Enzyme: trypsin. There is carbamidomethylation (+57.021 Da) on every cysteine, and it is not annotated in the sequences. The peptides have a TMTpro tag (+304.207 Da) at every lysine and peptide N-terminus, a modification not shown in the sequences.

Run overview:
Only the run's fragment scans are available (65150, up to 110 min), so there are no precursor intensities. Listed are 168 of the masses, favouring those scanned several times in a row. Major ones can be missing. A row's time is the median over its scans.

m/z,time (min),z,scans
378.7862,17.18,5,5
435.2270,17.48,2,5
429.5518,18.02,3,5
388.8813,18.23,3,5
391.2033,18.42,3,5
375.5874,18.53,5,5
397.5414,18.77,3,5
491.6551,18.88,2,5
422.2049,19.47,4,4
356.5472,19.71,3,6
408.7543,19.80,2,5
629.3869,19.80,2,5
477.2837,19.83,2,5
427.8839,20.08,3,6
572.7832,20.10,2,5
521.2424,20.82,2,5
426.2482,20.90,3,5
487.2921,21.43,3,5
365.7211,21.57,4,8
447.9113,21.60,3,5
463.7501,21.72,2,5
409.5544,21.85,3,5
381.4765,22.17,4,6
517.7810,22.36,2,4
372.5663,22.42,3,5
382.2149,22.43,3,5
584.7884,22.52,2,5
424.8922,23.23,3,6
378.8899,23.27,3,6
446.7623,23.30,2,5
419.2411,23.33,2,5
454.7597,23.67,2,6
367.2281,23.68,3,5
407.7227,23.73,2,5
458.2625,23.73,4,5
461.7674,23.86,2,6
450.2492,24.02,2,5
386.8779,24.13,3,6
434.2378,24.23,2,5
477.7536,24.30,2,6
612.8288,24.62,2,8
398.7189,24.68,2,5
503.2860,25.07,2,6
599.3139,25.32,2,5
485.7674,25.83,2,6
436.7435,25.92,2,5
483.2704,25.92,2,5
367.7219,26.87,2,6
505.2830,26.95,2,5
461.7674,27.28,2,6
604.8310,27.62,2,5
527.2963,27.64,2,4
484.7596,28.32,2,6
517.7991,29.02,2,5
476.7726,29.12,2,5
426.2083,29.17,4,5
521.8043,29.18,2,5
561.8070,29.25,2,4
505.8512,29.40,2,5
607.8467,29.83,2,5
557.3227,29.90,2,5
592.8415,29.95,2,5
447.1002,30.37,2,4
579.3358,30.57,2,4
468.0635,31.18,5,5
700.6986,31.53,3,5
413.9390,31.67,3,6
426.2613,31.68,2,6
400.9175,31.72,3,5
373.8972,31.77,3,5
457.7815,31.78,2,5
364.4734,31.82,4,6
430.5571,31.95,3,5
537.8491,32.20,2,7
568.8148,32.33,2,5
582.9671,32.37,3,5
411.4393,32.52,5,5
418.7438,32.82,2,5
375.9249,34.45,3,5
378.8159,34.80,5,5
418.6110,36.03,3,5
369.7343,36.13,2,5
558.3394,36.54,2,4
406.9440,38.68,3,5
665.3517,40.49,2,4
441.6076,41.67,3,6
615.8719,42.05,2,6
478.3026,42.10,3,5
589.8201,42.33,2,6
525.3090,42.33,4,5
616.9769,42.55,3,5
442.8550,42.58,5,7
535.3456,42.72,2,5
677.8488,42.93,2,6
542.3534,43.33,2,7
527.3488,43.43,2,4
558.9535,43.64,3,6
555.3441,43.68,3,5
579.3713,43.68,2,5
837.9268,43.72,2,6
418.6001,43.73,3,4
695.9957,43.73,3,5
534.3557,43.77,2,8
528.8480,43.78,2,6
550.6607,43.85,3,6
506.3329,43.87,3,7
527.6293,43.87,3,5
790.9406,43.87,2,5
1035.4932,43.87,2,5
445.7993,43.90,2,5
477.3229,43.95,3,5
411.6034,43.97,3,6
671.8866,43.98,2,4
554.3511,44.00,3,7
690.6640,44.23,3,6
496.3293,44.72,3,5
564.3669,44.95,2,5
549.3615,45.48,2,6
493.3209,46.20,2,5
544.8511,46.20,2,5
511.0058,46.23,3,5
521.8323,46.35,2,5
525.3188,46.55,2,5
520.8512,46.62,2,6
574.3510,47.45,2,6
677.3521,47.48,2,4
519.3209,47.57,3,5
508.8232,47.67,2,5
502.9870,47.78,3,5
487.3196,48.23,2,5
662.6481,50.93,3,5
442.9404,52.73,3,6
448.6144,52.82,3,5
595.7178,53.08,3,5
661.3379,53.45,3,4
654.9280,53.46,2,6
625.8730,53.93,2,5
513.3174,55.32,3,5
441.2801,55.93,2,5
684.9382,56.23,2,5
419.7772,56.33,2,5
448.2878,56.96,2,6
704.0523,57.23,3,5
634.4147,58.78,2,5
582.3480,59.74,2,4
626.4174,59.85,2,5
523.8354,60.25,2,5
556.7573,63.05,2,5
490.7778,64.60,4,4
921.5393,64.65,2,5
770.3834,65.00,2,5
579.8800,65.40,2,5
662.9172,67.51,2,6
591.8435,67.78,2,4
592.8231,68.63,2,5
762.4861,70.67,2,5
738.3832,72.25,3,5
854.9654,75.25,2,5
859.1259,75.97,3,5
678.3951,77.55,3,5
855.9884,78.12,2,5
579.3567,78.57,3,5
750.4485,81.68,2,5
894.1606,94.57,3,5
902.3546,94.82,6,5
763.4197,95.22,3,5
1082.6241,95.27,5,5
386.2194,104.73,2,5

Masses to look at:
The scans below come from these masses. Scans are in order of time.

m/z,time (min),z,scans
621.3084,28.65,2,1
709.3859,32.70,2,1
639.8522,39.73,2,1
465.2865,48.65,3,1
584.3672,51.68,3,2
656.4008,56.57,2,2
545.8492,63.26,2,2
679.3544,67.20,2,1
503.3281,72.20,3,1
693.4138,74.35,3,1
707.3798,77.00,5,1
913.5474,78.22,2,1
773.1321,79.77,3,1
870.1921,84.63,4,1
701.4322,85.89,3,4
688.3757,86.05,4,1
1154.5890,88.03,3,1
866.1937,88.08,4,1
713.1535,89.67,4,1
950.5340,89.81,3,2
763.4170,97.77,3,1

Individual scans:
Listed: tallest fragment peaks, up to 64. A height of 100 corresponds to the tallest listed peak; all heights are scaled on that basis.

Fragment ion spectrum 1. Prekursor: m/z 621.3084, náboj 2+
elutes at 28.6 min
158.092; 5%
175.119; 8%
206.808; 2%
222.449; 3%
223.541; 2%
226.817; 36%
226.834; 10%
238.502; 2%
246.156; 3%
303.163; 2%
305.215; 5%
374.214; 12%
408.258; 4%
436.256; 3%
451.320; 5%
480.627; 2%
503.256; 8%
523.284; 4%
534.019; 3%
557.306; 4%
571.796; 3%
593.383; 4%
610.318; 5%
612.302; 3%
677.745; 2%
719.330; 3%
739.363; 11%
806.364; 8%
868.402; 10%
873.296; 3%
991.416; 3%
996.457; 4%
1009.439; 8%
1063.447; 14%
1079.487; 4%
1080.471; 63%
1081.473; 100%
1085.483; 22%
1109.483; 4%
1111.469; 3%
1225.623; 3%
Ranking:
1. MSSEEQAR: almost certain
Marked peaks:
m/z 175.12: y1+
m/z 246.16: y2+
m/z 374.21: y3+
m/z 503.26: y4+
m/z 719.33: y6+
m/z 806.36: y7+
m/z 436.26: b1+
m/z 523.28: b2+
m/z 610.32: b3+
m/z 739.36: b4+
m/z 868.40: b5+
m/z 996.46: b6+
m/z 158.09: y1-NH3+
m/z 408.26: a1+
m/z 612.30: prec-H2O++
m/z 305.22: intact tag

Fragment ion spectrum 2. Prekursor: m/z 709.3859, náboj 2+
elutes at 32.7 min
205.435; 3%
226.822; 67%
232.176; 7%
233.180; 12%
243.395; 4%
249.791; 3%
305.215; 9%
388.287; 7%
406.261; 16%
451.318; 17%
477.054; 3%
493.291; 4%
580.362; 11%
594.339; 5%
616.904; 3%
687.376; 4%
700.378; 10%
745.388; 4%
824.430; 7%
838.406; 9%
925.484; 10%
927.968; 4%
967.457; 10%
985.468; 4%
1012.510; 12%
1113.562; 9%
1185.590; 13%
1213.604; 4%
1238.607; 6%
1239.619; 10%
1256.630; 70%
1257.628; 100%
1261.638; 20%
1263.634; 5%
Ranking:
1. TSTDEQ(deam)K: almost certain
Marked peaks:
m/z 451.32: y1+
m/z 580.36: y2+
m/z 824.43: y4+
m/z 925.48: y5+
m/z 1012.51: y6+
m/z 406.26: b1+
m/z 493.29: b2+
m/z 594.34: b3+
m/z 838.41: b5+
m/z 967.46: b6+
m/z 700.38: prec-H2O++
m/z 305.22: intact tag

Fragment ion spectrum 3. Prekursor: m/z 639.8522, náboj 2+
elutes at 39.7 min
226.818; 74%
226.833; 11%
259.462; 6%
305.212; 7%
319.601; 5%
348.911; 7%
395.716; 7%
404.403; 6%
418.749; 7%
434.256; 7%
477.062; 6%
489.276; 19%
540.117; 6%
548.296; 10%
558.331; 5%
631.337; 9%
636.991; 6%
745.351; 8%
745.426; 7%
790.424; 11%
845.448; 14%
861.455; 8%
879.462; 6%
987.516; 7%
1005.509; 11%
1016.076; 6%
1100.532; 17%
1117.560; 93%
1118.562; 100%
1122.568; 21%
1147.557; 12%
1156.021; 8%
Ranking:
1. Q(deam)NLEASGVR: almost certain
Marked peaks:
m/z 489.28: y5+
m/z 845.45: y8+
m/z 434.26: b1+
m/z 548.30: b2+
m/z 790.42: b4+
m/z 861.46: b5+
m/z 1005.51: b7+
m/z 987.52: b7-H2O+
m/z 631.34: prec-NH3++
m/z 305.21: intact tag

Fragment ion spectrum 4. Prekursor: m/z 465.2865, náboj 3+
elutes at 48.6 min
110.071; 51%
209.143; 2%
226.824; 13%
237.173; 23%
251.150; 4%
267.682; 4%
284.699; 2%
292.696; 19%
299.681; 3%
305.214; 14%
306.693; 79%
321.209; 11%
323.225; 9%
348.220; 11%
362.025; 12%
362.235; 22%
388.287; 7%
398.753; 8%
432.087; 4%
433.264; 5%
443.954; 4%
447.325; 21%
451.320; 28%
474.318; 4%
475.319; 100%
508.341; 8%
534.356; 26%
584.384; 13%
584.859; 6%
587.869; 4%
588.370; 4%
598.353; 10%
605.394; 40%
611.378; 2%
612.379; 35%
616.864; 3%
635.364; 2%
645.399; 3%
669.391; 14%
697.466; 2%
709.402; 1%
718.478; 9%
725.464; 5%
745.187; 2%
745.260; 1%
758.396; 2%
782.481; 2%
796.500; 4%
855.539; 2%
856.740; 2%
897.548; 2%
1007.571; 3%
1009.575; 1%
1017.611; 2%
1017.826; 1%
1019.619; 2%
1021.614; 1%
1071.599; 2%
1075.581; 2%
Ranking:
1. GIHLAM(ox)K: almost certain
Marked peaks:
m/z 451.32: y1+
m/z 598.35: y2+
m/z 299.68: y2++
m/z 669.39: y3+
m/z 782.48: y4+
m/z 362.24: b1+
m/z 475.32: b2+
m/z 612.38: b3+
m/z 306.69: b3++
m/z 725.46: b4+
m/z 796.50: b5+
m/z 398.75: b5++
m/z 534.36: y2-CH4SO+
m/z 267.68: y2-CH4SO++
m/z 605.39: y3-CH4SO+
m/z 718.48: y4-CH4SO+
m/z 855.54: y5-CH4SO+
m/z 447.33: a2+
m/z 584.38: a3+
m/z 697.47: a4+
m/z 443.95: prec-CH4SO+++
m/z 251.15: IH internal
m/z 110.07: imm. H
m/z 305.21: intact tag

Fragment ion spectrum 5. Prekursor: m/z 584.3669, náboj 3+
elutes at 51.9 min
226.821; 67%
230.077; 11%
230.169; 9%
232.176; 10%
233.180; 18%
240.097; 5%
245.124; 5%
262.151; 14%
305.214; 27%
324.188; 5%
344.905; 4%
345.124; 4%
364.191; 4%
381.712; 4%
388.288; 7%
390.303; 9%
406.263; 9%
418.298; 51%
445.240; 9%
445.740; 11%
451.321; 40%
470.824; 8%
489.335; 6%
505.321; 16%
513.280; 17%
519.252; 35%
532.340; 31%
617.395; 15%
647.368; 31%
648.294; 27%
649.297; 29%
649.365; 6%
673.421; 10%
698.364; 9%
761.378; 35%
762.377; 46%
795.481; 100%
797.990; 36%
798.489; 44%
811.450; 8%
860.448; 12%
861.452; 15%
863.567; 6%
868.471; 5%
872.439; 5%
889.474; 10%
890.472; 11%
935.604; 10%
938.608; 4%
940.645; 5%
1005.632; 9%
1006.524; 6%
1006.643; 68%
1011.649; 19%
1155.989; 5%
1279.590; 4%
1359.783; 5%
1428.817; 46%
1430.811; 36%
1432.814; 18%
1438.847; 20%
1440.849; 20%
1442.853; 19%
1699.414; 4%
Ranking:
1. TYELGKK: about even
Marked peaks:
m/z 451.32: y1+
m/z 940.65: y3+
m/z 470.82: y3++
m/z 673.42: y6++
m/z 406.26: b1+
m/z 698.36: b3+
m/z 811.45: b4+
m/z 868.47: b5+
m/z 305.21: intact tag
Another precursor seems to contribute: INDNQVIEGAESR, charge 3, m/z 583.64; its peaks: y2+ 262.15, y5+ 519.25, b2+ 532.34, b3+ 647.37, y6+ 648.29, y7+ 761.38, y8+ 860.45, b5+ 889.47

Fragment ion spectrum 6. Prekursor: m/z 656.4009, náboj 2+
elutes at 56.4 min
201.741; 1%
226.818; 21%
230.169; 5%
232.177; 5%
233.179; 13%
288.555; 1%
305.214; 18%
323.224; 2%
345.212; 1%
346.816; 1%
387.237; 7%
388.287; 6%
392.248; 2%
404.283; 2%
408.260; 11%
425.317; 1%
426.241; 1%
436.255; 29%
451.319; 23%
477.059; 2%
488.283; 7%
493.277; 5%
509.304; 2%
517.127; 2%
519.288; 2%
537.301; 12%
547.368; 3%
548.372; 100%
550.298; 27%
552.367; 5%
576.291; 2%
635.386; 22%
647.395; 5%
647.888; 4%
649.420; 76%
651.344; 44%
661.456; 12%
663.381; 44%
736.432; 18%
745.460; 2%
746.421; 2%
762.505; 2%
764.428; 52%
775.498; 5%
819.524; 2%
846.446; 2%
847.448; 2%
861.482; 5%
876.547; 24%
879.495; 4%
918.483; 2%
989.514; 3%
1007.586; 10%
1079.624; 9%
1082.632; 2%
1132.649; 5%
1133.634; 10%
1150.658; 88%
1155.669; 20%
Ranking:
1. MGGIPTK: almost certain
Marked peaks:
m/z 451.32: y1+
m/z 552.37: y2+
m/z 649.42: y3+
m/z 762.51: y4+
m/z 819.52: y5+
m/z 876.55: y6+
m/z 436.26: b1+
m/z 493.28: b2+
m/z 550.30: b3+
m/z 663.38: b4+
m/z 861.48: b6+
m/z 408.26: a1+
m/z 635.39: a4+
m/z 647.40: prec-H2O++
m/z 647.89: prec-NH3++
m/z 305.21: intact tag

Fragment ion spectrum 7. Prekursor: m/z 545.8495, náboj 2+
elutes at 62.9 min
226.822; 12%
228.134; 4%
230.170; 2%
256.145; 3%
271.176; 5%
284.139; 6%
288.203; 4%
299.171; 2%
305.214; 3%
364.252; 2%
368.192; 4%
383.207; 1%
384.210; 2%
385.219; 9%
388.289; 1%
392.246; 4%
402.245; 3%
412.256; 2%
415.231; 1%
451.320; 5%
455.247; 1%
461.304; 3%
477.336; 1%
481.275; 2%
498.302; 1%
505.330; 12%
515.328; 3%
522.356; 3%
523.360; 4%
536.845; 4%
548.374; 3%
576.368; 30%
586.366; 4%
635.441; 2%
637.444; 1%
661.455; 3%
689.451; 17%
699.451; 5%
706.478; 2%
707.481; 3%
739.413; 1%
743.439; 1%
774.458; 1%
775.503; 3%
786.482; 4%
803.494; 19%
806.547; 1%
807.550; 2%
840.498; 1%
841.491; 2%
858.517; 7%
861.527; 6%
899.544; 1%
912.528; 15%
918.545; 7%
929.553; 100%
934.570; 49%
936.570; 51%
Ranking:
1. SLALNLR: almost certain
Marked peaks:
m/z 288.20: y2+
m/z 402.25: y3+
m/z 515.33: y4+
m/z 586.37: y5+
m/z 699.45: y6+
m/z 392.25: b1+
m/z 505.33: b2+
m/z 576.37: b3+
m/z 689.45: b4+
m/z 803.49: b5+
m/z 271.18: y2-NH3+
m/z 385.22: y3-NH3+
m/z 498.30: y4-NH3+
m/z 899.54: b6-NH3+
m/z 364.25: a1+
m/z 477.34: a2+
m/z 548.37: a3+
m/z 661.46: a4+
m/z 775.50: a5+
m/z 536.85: prec-H2O++
m/z 299.17: ALN internal
m/z 412.26: LALN internal
m/z 305.21: intact tag

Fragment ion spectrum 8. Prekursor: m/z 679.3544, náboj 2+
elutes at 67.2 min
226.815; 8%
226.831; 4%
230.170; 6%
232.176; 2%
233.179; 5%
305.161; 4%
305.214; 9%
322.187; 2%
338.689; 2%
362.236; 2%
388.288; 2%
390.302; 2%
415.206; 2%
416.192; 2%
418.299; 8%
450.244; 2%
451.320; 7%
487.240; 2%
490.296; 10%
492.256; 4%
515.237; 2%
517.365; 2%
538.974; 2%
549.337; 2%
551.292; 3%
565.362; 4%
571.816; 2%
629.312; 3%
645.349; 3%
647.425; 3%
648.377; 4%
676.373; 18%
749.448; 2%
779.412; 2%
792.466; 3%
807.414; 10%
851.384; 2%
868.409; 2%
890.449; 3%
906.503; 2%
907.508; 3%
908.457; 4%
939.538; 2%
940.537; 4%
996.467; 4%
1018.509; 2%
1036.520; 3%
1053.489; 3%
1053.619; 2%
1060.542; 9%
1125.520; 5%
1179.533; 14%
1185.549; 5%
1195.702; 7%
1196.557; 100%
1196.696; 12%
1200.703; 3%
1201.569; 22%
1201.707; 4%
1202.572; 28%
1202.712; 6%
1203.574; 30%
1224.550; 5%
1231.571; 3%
Ranking:
1. GGAWMTQFR: almost certain
Marked peaks:
m/z 322.19: y2+
m/z 450.24: y3+
m/z 551.29: y4+
m/z 868.41: y6+
m/z 996.47: y8+
m/z 362.24: b1+
m/z 490.30: b3+
m/z 676.37: b4+
m/z 807.41: b5+
m/z 908.46: b6+
m/z 1036.52: b7+
m/z 305.16: y2-NH3+
m/z 851.38: y6-NH3+
m/z 890.45: b6-H2O+
m/z 1018.51: b7-H2O+
m/z 648.38: a4+
m/z 305.21: intact tag

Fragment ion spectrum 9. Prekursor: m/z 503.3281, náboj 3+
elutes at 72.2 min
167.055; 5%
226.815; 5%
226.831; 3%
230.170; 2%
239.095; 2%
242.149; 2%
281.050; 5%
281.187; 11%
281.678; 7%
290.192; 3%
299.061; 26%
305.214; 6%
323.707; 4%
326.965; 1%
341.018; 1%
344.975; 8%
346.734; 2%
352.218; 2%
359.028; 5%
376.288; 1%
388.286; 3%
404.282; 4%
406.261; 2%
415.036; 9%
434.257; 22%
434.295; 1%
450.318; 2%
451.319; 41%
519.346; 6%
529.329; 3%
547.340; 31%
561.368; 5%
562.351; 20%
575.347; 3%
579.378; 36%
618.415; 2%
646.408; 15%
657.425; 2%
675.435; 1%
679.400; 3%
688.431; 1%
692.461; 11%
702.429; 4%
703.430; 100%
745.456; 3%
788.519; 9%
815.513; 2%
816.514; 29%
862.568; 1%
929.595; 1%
Ranking:
1. EIVGIIQK: almost certain
Marked peaks:
m/z 451.32: y1+
m/z 579.38: y2+
m/z 290.19: y2++
m/z 692.46: y3+
m/z 346.73: y3++
m/z 862.57: y5+
m/z 434.26: b1+
m/z 547.34: b2+
m/z 646.41: b3+
m/z 703.43: b4+
m/z 816.51: b5+
m/z 929.60: b6+
m/z 434.30: y1-NH3+
m/z 561.37: y2-H2O+
m/z 562.35: y2-NH3+
m/z 281.68: y2-NH3++
m/z 675.44: y3-NH3+
m/z 788.52: y4-NH3+
m/z 529.33: b2-H2O+
m/z 406.26: a1+
m/z 519.35: a2+
m/z 618.42: a3+
m/z 242.15: IQ internal
m/z 305.21: intact tag

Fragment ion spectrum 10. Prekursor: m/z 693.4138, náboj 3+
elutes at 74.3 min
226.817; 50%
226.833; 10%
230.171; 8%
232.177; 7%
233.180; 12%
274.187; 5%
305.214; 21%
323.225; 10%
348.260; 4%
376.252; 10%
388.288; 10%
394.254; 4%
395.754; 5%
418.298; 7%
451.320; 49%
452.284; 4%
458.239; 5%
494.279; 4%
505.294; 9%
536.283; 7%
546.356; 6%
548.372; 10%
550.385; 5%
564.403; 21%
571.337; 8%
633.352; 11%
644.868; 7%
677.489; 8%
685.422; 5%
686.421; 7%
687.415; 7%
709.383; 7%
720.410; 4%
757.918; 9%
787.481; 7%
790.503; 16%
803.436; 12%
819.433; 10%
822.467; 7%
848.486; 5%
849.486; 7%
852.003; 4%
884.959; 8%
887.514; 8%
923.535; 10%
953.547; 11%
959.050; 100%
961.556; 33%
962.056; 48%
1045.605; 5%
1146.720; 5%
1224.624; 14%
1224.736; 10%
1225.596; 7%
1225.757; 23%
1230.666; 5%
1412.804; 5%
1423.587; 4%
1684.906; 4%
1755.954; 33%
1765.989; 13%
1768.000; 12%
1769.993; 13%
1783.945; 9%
Ranking:
1. AEQWLLSRPEIK: almost certain
Marked peaks:
m/z 451.32: y1+
m/z 564.40: y2+
m/z 790.50: y4+
m/z 395.75: y4++
m/z 1146.72: y7+
m/z 787.48: y10++
m/z 852.00: y11++
m/z 376.25: b1+
m/z 505.29: b2+
m/z 633.35: b3+
m/z 819.43: b4+
m/z 1045.61: b6+
m/z 644.87: b8++
m/z 757.92: b10++
m/z 348.26: a1+
m/z 687.42: prec-H2O+++
m/z 305.21: intact tag

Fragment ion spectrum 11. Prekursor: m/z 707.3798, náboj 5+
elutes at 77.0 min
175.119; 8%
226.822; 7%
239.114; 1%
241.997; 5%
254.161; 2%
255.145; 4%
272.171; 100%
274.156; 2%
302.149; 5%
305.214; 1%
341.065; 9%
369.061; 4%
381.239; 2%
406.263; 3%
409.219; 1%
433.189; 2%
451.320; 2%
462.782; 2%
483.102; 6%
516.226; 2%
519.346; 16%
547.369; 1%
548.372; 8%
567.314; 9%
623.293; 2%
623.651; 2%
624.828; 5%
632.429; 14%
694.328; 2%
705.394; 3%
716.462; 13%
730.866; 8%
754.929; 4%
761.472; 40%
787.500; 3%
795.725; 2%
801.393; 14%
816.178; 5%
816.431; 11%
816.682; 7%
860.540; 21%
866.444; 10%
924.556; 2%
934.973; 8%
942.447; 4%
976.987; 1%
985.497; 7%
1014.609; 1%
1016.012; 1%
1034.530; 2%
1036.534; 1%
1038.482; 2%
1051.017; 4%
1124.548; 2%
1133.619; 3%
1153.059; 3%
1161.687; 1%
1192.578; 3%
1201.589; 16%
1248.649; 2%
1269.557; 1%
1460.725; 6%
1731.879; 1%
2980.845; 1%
Ranking:
1. TLIEVPGFMTHSAIPDDKRGDSGIDPR: highly likely
Marked peaks:
m/z 175.12: y1+
m/z 272.17: y2+
m/z 1731.88: y13+
m/z 866.44: y13++
m/z 406.26: b1+
m/z 519.35: b2+
m/z 632.43: b3+
m/z 761.47: b4+
m/z 860.54: b5+
m/z 1014.61: b7+
m/z 1161.69: b8+
m/z 254.16: y2-H2O+
m/z 255.15: y2-NH3+
m/z 239.11: TH internal
m/z 302.15: PGF internal
m/z 409.22: HSAI internal
m/z 433.19: PGFM internal
m/z 305.21: intact tag

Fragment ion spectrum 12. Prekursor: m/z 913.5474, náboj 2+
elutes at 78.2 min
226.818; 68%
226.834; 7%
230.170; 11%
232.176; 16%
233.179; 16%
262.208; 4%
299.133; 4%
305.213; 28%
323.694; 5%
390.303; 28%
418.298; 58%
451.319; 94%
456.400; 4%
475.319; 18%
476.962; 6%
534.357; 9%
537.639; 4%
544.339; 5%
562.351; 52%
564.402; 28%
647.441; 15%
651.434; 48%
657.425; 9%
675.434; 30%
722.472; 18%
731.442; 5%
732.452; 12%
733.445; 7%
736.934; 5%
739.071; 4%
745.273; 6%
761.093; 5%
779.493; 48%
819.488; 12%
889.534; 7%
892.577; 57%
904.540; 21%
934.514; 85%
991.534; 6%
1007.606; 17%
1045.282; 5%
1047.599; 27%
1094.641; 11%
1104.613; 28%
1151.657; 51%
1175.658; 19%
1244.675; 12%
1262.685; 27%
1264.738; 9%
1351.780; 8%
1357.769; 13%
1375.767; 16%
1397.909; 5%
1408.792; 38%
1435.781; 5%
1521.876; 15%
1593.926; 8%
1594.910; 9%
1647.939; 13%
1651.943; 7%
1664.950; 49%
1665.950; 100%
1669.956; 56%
Ranking:
1. LGSIGSDLGASIK: almost certain
Marked peaks:
m/z 451.32: y1+
m/z 564.40: y2+
m/z 651.43: y3+
m/z 722.47: y4+
m/z 779.49: y5+
m/z 892.58: y6+
m/z 1007.61: y7+
m/z 1094.64: y8+
m/z 1151.66: y9+
m/z 1264.74: y10+
m/z 1351.78: y11+
m/z 1408.79: y12+
m/z 418.30: b1+
m/z 475.32: b2+
m/z 562.35: b3+
m/z 675.43: b4+
m/z 732.45: b5+
m/z 819.49: b6+
m/z 934.51: b7+
m/z 1047.60: b8+
m/z 1104.61: b9+
m/z 1175.66: b10+
m/z 1262.69: b11+
m/z 1375.77: b12+
m/z 544.34: b3-H2O+
m/z 657.43: b4-H2O+
m/z 1244.68: b11-H2O+
m/z 1357.77: b12-H2O+
m/z 390.30: a1+
m/z 534.36: a3+
m/z 647.44: a4+
m/z 904.54: prec-H2O++
m/z 305.21: intact tag

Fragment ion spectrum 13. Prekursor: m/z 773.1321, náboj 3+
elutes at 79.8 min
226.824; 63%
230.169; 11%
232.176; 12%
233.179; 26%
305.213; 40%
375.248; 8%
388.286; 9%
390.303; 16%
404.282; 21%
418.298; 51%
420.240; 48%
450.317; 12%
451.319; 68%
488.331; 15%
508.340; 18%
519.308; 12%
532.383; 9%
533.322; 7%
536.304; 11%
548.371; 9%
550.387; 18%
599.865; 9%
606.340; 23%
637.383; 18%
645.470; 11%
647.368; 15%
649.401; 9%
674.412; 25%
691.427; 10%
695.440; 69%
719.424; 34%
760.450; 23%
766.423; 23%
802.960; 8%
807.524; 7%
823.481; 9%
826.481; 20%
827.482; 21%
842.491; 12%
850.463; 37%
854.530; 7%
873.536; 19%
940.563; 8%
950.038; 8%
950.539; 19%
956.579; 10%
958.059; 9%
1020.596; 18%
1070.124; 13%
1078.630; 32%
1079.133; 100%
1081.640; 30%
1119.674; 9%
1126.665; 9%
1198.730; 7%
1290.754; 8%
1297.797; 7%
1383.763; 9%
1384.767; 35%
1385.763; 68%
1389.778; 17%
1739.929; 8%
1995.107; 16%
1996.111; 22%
Ranking:
1. VENLLFVKEEGK: highly likely
Marked peaks:
m/z 451.32: y1+
m/z 508.34: y2+
m/z 637.38: y3+
m/z 766.42: y4+
m/z 1198.73: y5+
m/z 599.87: y5++
m/z 1297.80: y6+
m/z 649.40: y6++
m/z 404.28: b1+
m/z 533.32: b2+
m/z 647.37: b3+
m/z 760.45: b4+
m/z 873.54: b5+
m/z 1020.60: b6+
m/z 1119.67: b7+
m/z 305.21: intact tag
Another precursor seems to contribute: DVSIMPFK, charge 2, m/z 772.95; its peaks: b2+ 519.31, b3+ 606.34, y3+ 695.44, b4+ 719.42, y4+ 826.48, b5+ 850.46

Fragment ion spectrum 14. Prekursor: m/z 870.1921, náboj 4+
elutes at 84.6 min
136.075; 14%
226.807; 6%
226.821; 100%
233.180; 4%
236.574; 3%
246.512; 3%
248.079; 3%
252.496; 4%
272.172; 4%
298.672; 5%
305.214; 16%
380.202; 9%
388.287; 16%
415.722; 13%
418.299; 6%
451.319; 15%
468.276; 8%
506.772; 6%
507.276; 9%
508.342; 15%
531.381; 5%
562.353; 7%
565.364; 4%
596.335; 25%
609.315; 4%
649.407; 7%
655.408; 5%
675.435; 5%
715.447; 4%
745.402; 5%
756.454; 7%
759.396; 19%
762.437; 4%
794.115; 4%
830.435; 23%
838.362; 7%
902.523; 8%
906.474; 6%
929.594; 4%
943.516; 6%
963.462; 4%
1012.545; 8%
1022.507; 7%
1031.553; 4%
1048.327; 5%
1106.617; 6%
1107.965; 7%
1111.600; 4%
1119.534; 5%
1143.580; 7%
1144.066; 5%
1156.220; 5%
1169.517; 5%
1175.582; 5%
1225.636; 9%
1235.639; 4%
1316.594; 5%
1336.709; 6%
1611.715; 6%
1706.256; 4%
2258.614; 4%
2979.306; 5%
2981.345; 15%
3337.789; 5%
Ranking:
1. YQYALSVLEKPM(ox)DFTGNDTYNLDR: highly likely
Marked peaks:
m/z 468.28: b1+
m/z 596.34: b2+
m/z 759.40: b3+
m/z 830.44: b4+
m/z 943.52: b5+
m/z 902.52: b10++
m/z 1012.55: b6-H2O+
m/z 1111.60: b7-H2O+
m/z 1225.64: b16-H2O++
m/z 675.44: LEK internal
m/z 136.08: imm. Y
m/z 305.21: intact tag

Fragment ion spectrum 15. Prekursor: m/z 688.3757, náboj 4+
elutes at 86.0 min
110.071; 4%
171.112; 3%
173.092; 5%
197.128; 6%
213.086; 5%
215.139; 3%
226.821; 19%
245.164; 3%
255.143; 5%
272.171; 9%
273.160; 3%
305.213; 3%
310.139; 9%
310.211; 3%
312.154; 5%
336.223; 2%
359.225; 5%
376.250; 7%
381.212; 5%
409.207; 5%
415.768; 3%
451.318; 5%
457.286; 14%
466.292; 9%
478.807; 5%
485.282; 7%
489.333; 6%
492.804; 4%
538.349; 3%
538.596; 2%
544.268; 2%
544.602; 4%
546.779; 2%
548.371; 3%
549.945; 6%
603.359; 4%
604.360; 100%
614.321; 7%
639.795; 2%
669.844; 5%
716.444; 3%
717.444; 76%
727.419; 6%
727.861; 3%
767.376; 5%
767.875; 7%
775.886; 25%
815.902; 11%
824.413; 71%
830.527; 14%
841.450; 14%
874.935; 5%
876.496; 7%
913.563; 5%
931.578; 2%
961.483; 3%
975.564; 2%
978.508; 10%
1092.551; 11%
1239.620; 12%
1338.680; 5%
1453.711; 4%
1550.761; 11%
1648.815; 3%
Ranking:
1. ALDILTATPPDVFNHNLENVPR: almost certain
Marked peaks:
m/z 272.17: y2+
m/z 485.28: y4+
m/z 614.32: y5+
m/z 841.45: y7+
m/z 978.51: y8+
m/z 1092.55: y9+
m/z 546.78: y9++
m/z 1239.62: y10+
m/z 1338.68: y11+
m/z 669.84: y11++
m/z 1453.71: y12+
m/z 1550.76: y13+
m/z 775.89: y13++
m/z 824.41: y14++
m/z 549.95: y14+++
m/z 874.94: y15++
m/z 376.25: b1+
m/z 489.33: b2+
m/z 604.36: b3+
m/z 717.44: b4+
m/z 830.53: b5+
m/z 931.58: b6+
m/z 255.14: y2-NH3+
m/z 961.48: y8-NH3+
m/z 767.38: y13-NH3++
m/z 815.90: y14-NH3++
m/z 913.56: b6-H2O+
m/z 173.09: TA internal
m/z 197.13: VP internal
m/z 213.09: PD internal
m/z 215.14: LT internal
m/z 310.14: PPD internal
m/z 312.15: PDV internal
m/z 409.21: PPDV internal
m/z 110.07: imm. H
m/z 305.21: intact tag
m/z 767.88: y13-NH3++ M+1

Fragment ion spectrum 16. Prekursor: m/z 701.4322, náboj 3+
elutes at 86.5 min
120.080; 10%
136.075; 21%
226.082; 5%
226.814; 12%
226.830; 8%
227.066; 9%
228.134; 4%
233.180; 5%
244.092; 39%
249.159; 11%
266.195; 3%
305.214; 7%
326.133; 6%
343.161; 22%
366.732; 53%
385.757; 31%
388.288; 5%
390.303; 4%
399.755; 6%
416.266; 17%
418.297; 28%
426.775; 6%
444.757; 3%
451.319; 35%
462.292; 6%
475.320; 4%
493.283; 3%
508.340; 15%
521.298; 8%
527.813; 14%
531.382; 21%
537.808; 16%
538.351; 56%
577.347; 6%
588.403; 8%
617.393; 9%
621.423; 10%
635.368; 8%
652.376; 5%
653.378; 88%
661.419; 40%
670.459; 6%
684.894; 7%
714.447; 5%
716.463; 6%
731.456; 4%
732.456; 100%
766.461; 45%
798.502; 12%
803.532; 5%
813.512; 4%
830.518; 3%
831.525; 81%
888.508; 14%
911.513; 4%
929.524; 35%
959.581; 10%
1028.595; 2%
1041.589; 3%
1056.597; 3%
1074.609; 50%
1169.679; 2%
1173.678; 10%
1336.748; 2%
Ranking:
1. AVAAVN(deam)GPIAQALIGK: about even
2. AVAAVN(deam)GPIAQAILGK: about even
Mass alone cannot separate the I and L versions.
Marked peaks for the first candidate:
m/z 451.32: y1+
m/z 508.34: y2+
m/z 621.42: y3+
m/z 475.32: b2+
m/z 617.39: b4+
m/z 716.46: b5+
m/z 888.51: b7+
m/z 1169.68: b10+
m/z 305.21: intact tag

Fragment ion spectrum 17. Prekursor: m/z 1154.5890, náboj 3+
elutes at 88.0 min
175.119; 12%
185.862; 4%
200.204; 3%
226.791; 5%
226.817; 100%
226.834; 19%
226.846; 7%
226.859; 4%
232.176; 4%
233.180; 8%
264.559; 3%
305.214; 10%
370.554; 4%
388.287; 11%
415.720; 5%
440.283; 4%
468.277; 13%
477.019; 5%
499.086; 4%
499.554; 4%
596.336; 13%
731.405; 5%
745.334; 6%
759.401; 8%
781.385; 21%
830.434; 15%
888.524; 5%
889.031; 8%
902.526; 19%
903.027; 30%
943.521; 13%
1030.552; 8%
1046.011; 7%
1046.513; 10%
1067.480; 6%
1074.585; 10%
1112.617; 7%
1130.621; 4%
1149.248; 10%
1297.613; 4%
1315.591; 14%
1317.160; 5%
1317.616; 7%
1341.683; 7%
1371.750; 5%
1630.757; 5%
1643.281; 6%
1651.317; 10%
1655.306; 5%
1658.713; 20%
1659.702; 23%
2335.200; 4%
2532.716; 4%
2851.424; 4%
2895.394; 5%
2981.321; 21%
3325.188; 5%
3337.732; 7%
Compared with scan 14, the neutral mass is about 15.99 Da lighter. The peaks in common include scan 14's b1+, b2+, b3+, b4+, b5+ and b10++.
Ranking:
1. YQYALSVLEKPMDFTGNDTYNLDR: almost certain
Marked peaks:
m/z 175.12: y1+
m/z 781.39: y6+
m/z 1067.48: y9+
m/z 1315.59: y11+
m/z 1658.71: y14+
m/z 1046.01: y15++
m/z 468.28: b1+
m/z 596.34: b2+
m/z 759.40: b3+
m/z 830.43: b4+
m/z 943.52: b5+
m/z 1030.55: b6+
m/z 1371.75: b9+
m/z 902.53: b10++
m/z 440.28: a1+
m/z 731.41: a3+
m/z 305.21: intact tag
m/z 903.03: b10++ M+1
m/z 1046.51: y15++ M+1

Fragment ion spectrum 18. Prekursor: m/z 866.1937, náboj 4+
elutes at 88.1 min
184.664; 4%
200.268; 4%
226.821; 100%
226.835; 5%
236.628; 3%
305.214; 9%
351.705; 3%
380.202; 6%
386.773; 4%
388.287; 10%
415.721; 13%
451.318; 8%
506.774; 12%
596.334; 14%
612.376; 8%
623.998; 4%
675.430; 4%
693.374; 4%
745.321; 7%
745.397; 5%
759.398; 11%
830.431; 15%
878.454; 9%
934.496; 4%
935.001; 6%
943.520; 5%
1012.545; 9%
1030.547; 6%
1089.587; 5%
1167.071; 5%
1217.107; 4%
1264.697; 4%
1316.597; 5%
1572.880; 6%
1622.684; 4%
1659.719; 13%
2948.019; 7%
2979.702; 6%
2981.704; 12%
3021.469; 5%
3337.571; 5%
The same neutral mass as scan 17, in a different charge state and at about the same time. The peaks in common include that scan's b2+, b3+, b4+, b5+ and b6+.
Ranking:
1. YQYALSVLEKPMDFTGNDTYNLDR: highly likely
Marked peaks:
m/z 1167.07: y17++
m/z 596.33: b2+
m/z 759.40: b3+
m/z 830.43: b4+
m/z 943.52: b5+
m/z 1030.55: b6+
m/z 1012.55: b6-H2O+
m/z 305.21: intact tag

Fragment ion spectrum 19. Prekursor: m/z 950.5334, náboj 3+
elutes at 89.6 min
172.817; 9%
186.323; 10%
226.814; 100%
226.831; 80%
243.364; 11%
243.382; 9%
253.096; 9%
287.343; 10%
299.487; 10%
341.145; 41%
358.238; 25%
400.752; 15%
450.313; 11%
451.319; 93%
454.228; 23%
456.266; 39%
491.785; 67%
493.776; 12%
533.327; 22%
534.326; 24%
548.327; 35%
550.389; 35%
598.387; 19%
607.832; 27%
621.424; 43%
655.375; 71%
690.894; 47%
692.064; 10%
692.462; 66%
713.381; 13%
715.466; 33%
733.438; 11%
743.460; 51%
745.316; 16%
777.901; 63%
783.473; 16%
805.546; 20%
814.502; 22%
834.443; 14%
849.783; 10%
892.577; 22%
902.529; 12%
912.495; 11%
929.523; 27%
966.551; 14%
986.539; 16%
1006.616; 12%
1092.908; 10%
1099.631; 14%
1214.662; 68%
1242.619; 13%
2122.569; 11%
Ranking:
1. LDLHQAIVDAIIQSDGDAAFK picked at isotope +1: almost certain
Marked peaks:
m/z 451.32: y1+
m/z 598.39: y2+
m/z 1242.62: y9+
m/z 533.33: b2+
m/z 783.47: b4+
m/z 456.27: b5++
m/z 491.79: b6++
m/z 548.33: b7++
m/z 655.38: b9++
m/z 690.89: b10++
m/z 534.33: b2+ M+1

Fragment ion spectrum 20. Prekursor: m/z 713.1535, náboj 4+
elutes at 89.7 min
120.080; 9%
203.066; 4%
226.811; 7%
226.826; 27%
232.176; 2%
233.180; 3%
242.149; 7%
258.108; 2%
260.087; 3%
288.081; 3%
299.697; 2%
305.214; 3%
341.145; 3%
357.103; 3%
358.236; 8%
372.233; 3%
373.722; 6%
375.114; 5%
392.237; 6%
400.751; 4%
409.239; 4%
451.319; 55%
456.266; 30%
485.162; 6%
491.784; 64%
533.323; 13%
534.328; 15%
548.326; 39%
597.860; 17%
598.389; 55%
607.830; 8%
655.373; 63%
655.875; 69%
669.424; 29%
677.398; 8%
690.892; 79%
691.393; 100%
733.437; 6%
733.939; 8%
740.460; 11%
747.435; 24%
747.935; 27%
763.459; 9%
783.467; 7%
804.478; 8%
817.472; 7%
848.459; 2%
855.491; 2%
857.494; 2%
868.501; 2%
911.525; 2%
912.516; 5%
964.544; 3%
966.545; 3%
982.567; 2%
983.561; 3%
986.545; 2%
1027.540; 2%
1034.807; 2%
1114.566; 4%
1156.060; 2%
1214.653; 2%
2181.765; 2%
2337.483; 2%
Ranking:
1. LDLHQAIVDAIIQSDGDAAFK picked at isotope +1: highly likely
Marked peaks:
m/z 451.32: y1+
m/z 598.39: y2+
m/z 299.70: y2++
m/z 669.42: y3+
m/z 740.46: y4+
m/z 855.49: y5+
m/z 912.52: y6+
m/z 1027.54: y7+
m/z 1114.57: y8+
m/z 533.32: b2+
m/z 783.47: b4+
m/z 392.24: b4++
m/z 911.53: b5+
m/z 456.27: b5++
m/z 982.57: b6+
m/z 491.78: b6++
m/z 548.33: b7++
m/z 597.86: b8++
m/z 655.37: b9++
m/z 690.89: b10++
m/z 747.44: b11++
m/z 964.54: b6-H2O+
m/z 203.07: SD internal
m/z 242.15: IQ internal
m/z 258.11: DAA internal
m/z 260.09: SDG internal
m/z 288.08: DGD internal
m/z 375.11: SDGD internal
m/z 120.08: imm. F
m/z 305.21: intact tag
m/z 534.33: b2+ M+1
m/z 655.88: b9++ M+1
m/z 691.39: b10++ M+1
m/z 747.94: b11++ M+1

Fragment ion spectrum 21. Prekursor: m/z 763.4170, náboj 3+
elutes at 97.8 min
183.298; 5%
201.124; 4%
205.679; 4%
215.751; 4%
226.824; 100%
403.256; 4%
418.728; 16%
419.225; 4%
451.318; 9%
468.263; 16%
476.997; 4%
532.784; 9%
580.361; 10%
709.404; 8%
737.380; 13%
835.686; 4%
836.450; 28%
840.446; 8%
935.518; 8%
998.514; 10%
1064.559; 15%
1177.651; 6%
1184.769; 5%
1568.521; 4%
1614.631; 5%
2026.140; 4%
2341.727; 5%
Ranking:
1. SVMDVVELISAMEEK: almost certain
Marked peaks:
m/z 451.32: y1+
m/z 580.36: y2+
m/z 709.40: y3+
m/z 840.45: y4+
m/z 998.51: y6+
m/z 737.38: b4+
m/z 836.45: b5+
m/z 935.52: b6+
m/z 1064.56: b7+
m/z 1177.65: b8+

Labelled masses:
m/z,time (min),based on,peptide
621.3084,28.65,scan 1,MSSEEQAR
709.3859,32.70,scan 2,TSTDEQ(deam)K
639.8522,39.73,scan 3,Q(deam)NLEASGVR
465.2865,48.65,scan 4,GIHLAM(ox)K
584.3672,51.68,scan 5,TYELGKK (uncertain)
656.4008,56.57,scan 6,MGGIPTK
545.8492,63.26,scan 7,SLALNLR
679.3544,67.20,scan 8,GGAWMTQFR
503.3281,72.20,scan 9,EIVGIIQK
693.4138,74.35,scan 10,AEQWLLSRPEIK
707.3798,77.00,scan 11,TLIEVPGFMTHSAIPDDKRGDSGIDPR
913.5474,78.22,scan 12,LGSIGSDLGASIK
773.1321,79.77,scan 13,VENLLFVKEEGK
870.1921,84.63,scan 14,YQYALSVLEKPM(ox)DFTGNDTYNLDR
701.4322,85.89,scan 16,AVAAVN(deam)GPIAQALIGK (I or L uncertain)
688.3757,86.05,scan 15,ALDILTATPPDVFNHNLENVPR
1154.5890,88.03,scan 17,YQYALSVLEKPMDFTGNDTYNLDR
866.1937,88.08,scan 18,YQYALSVLEKPMDFTGNDTYNLDR
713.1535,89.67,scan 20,LDLHQAIVDAIIQSDGDAAFK picked at isotope +1
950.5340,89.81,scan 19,LDLHQAIVDAIIQSDGDAAFK picked at isotope +1
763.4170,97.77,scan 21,SVMDVVELISAMEEK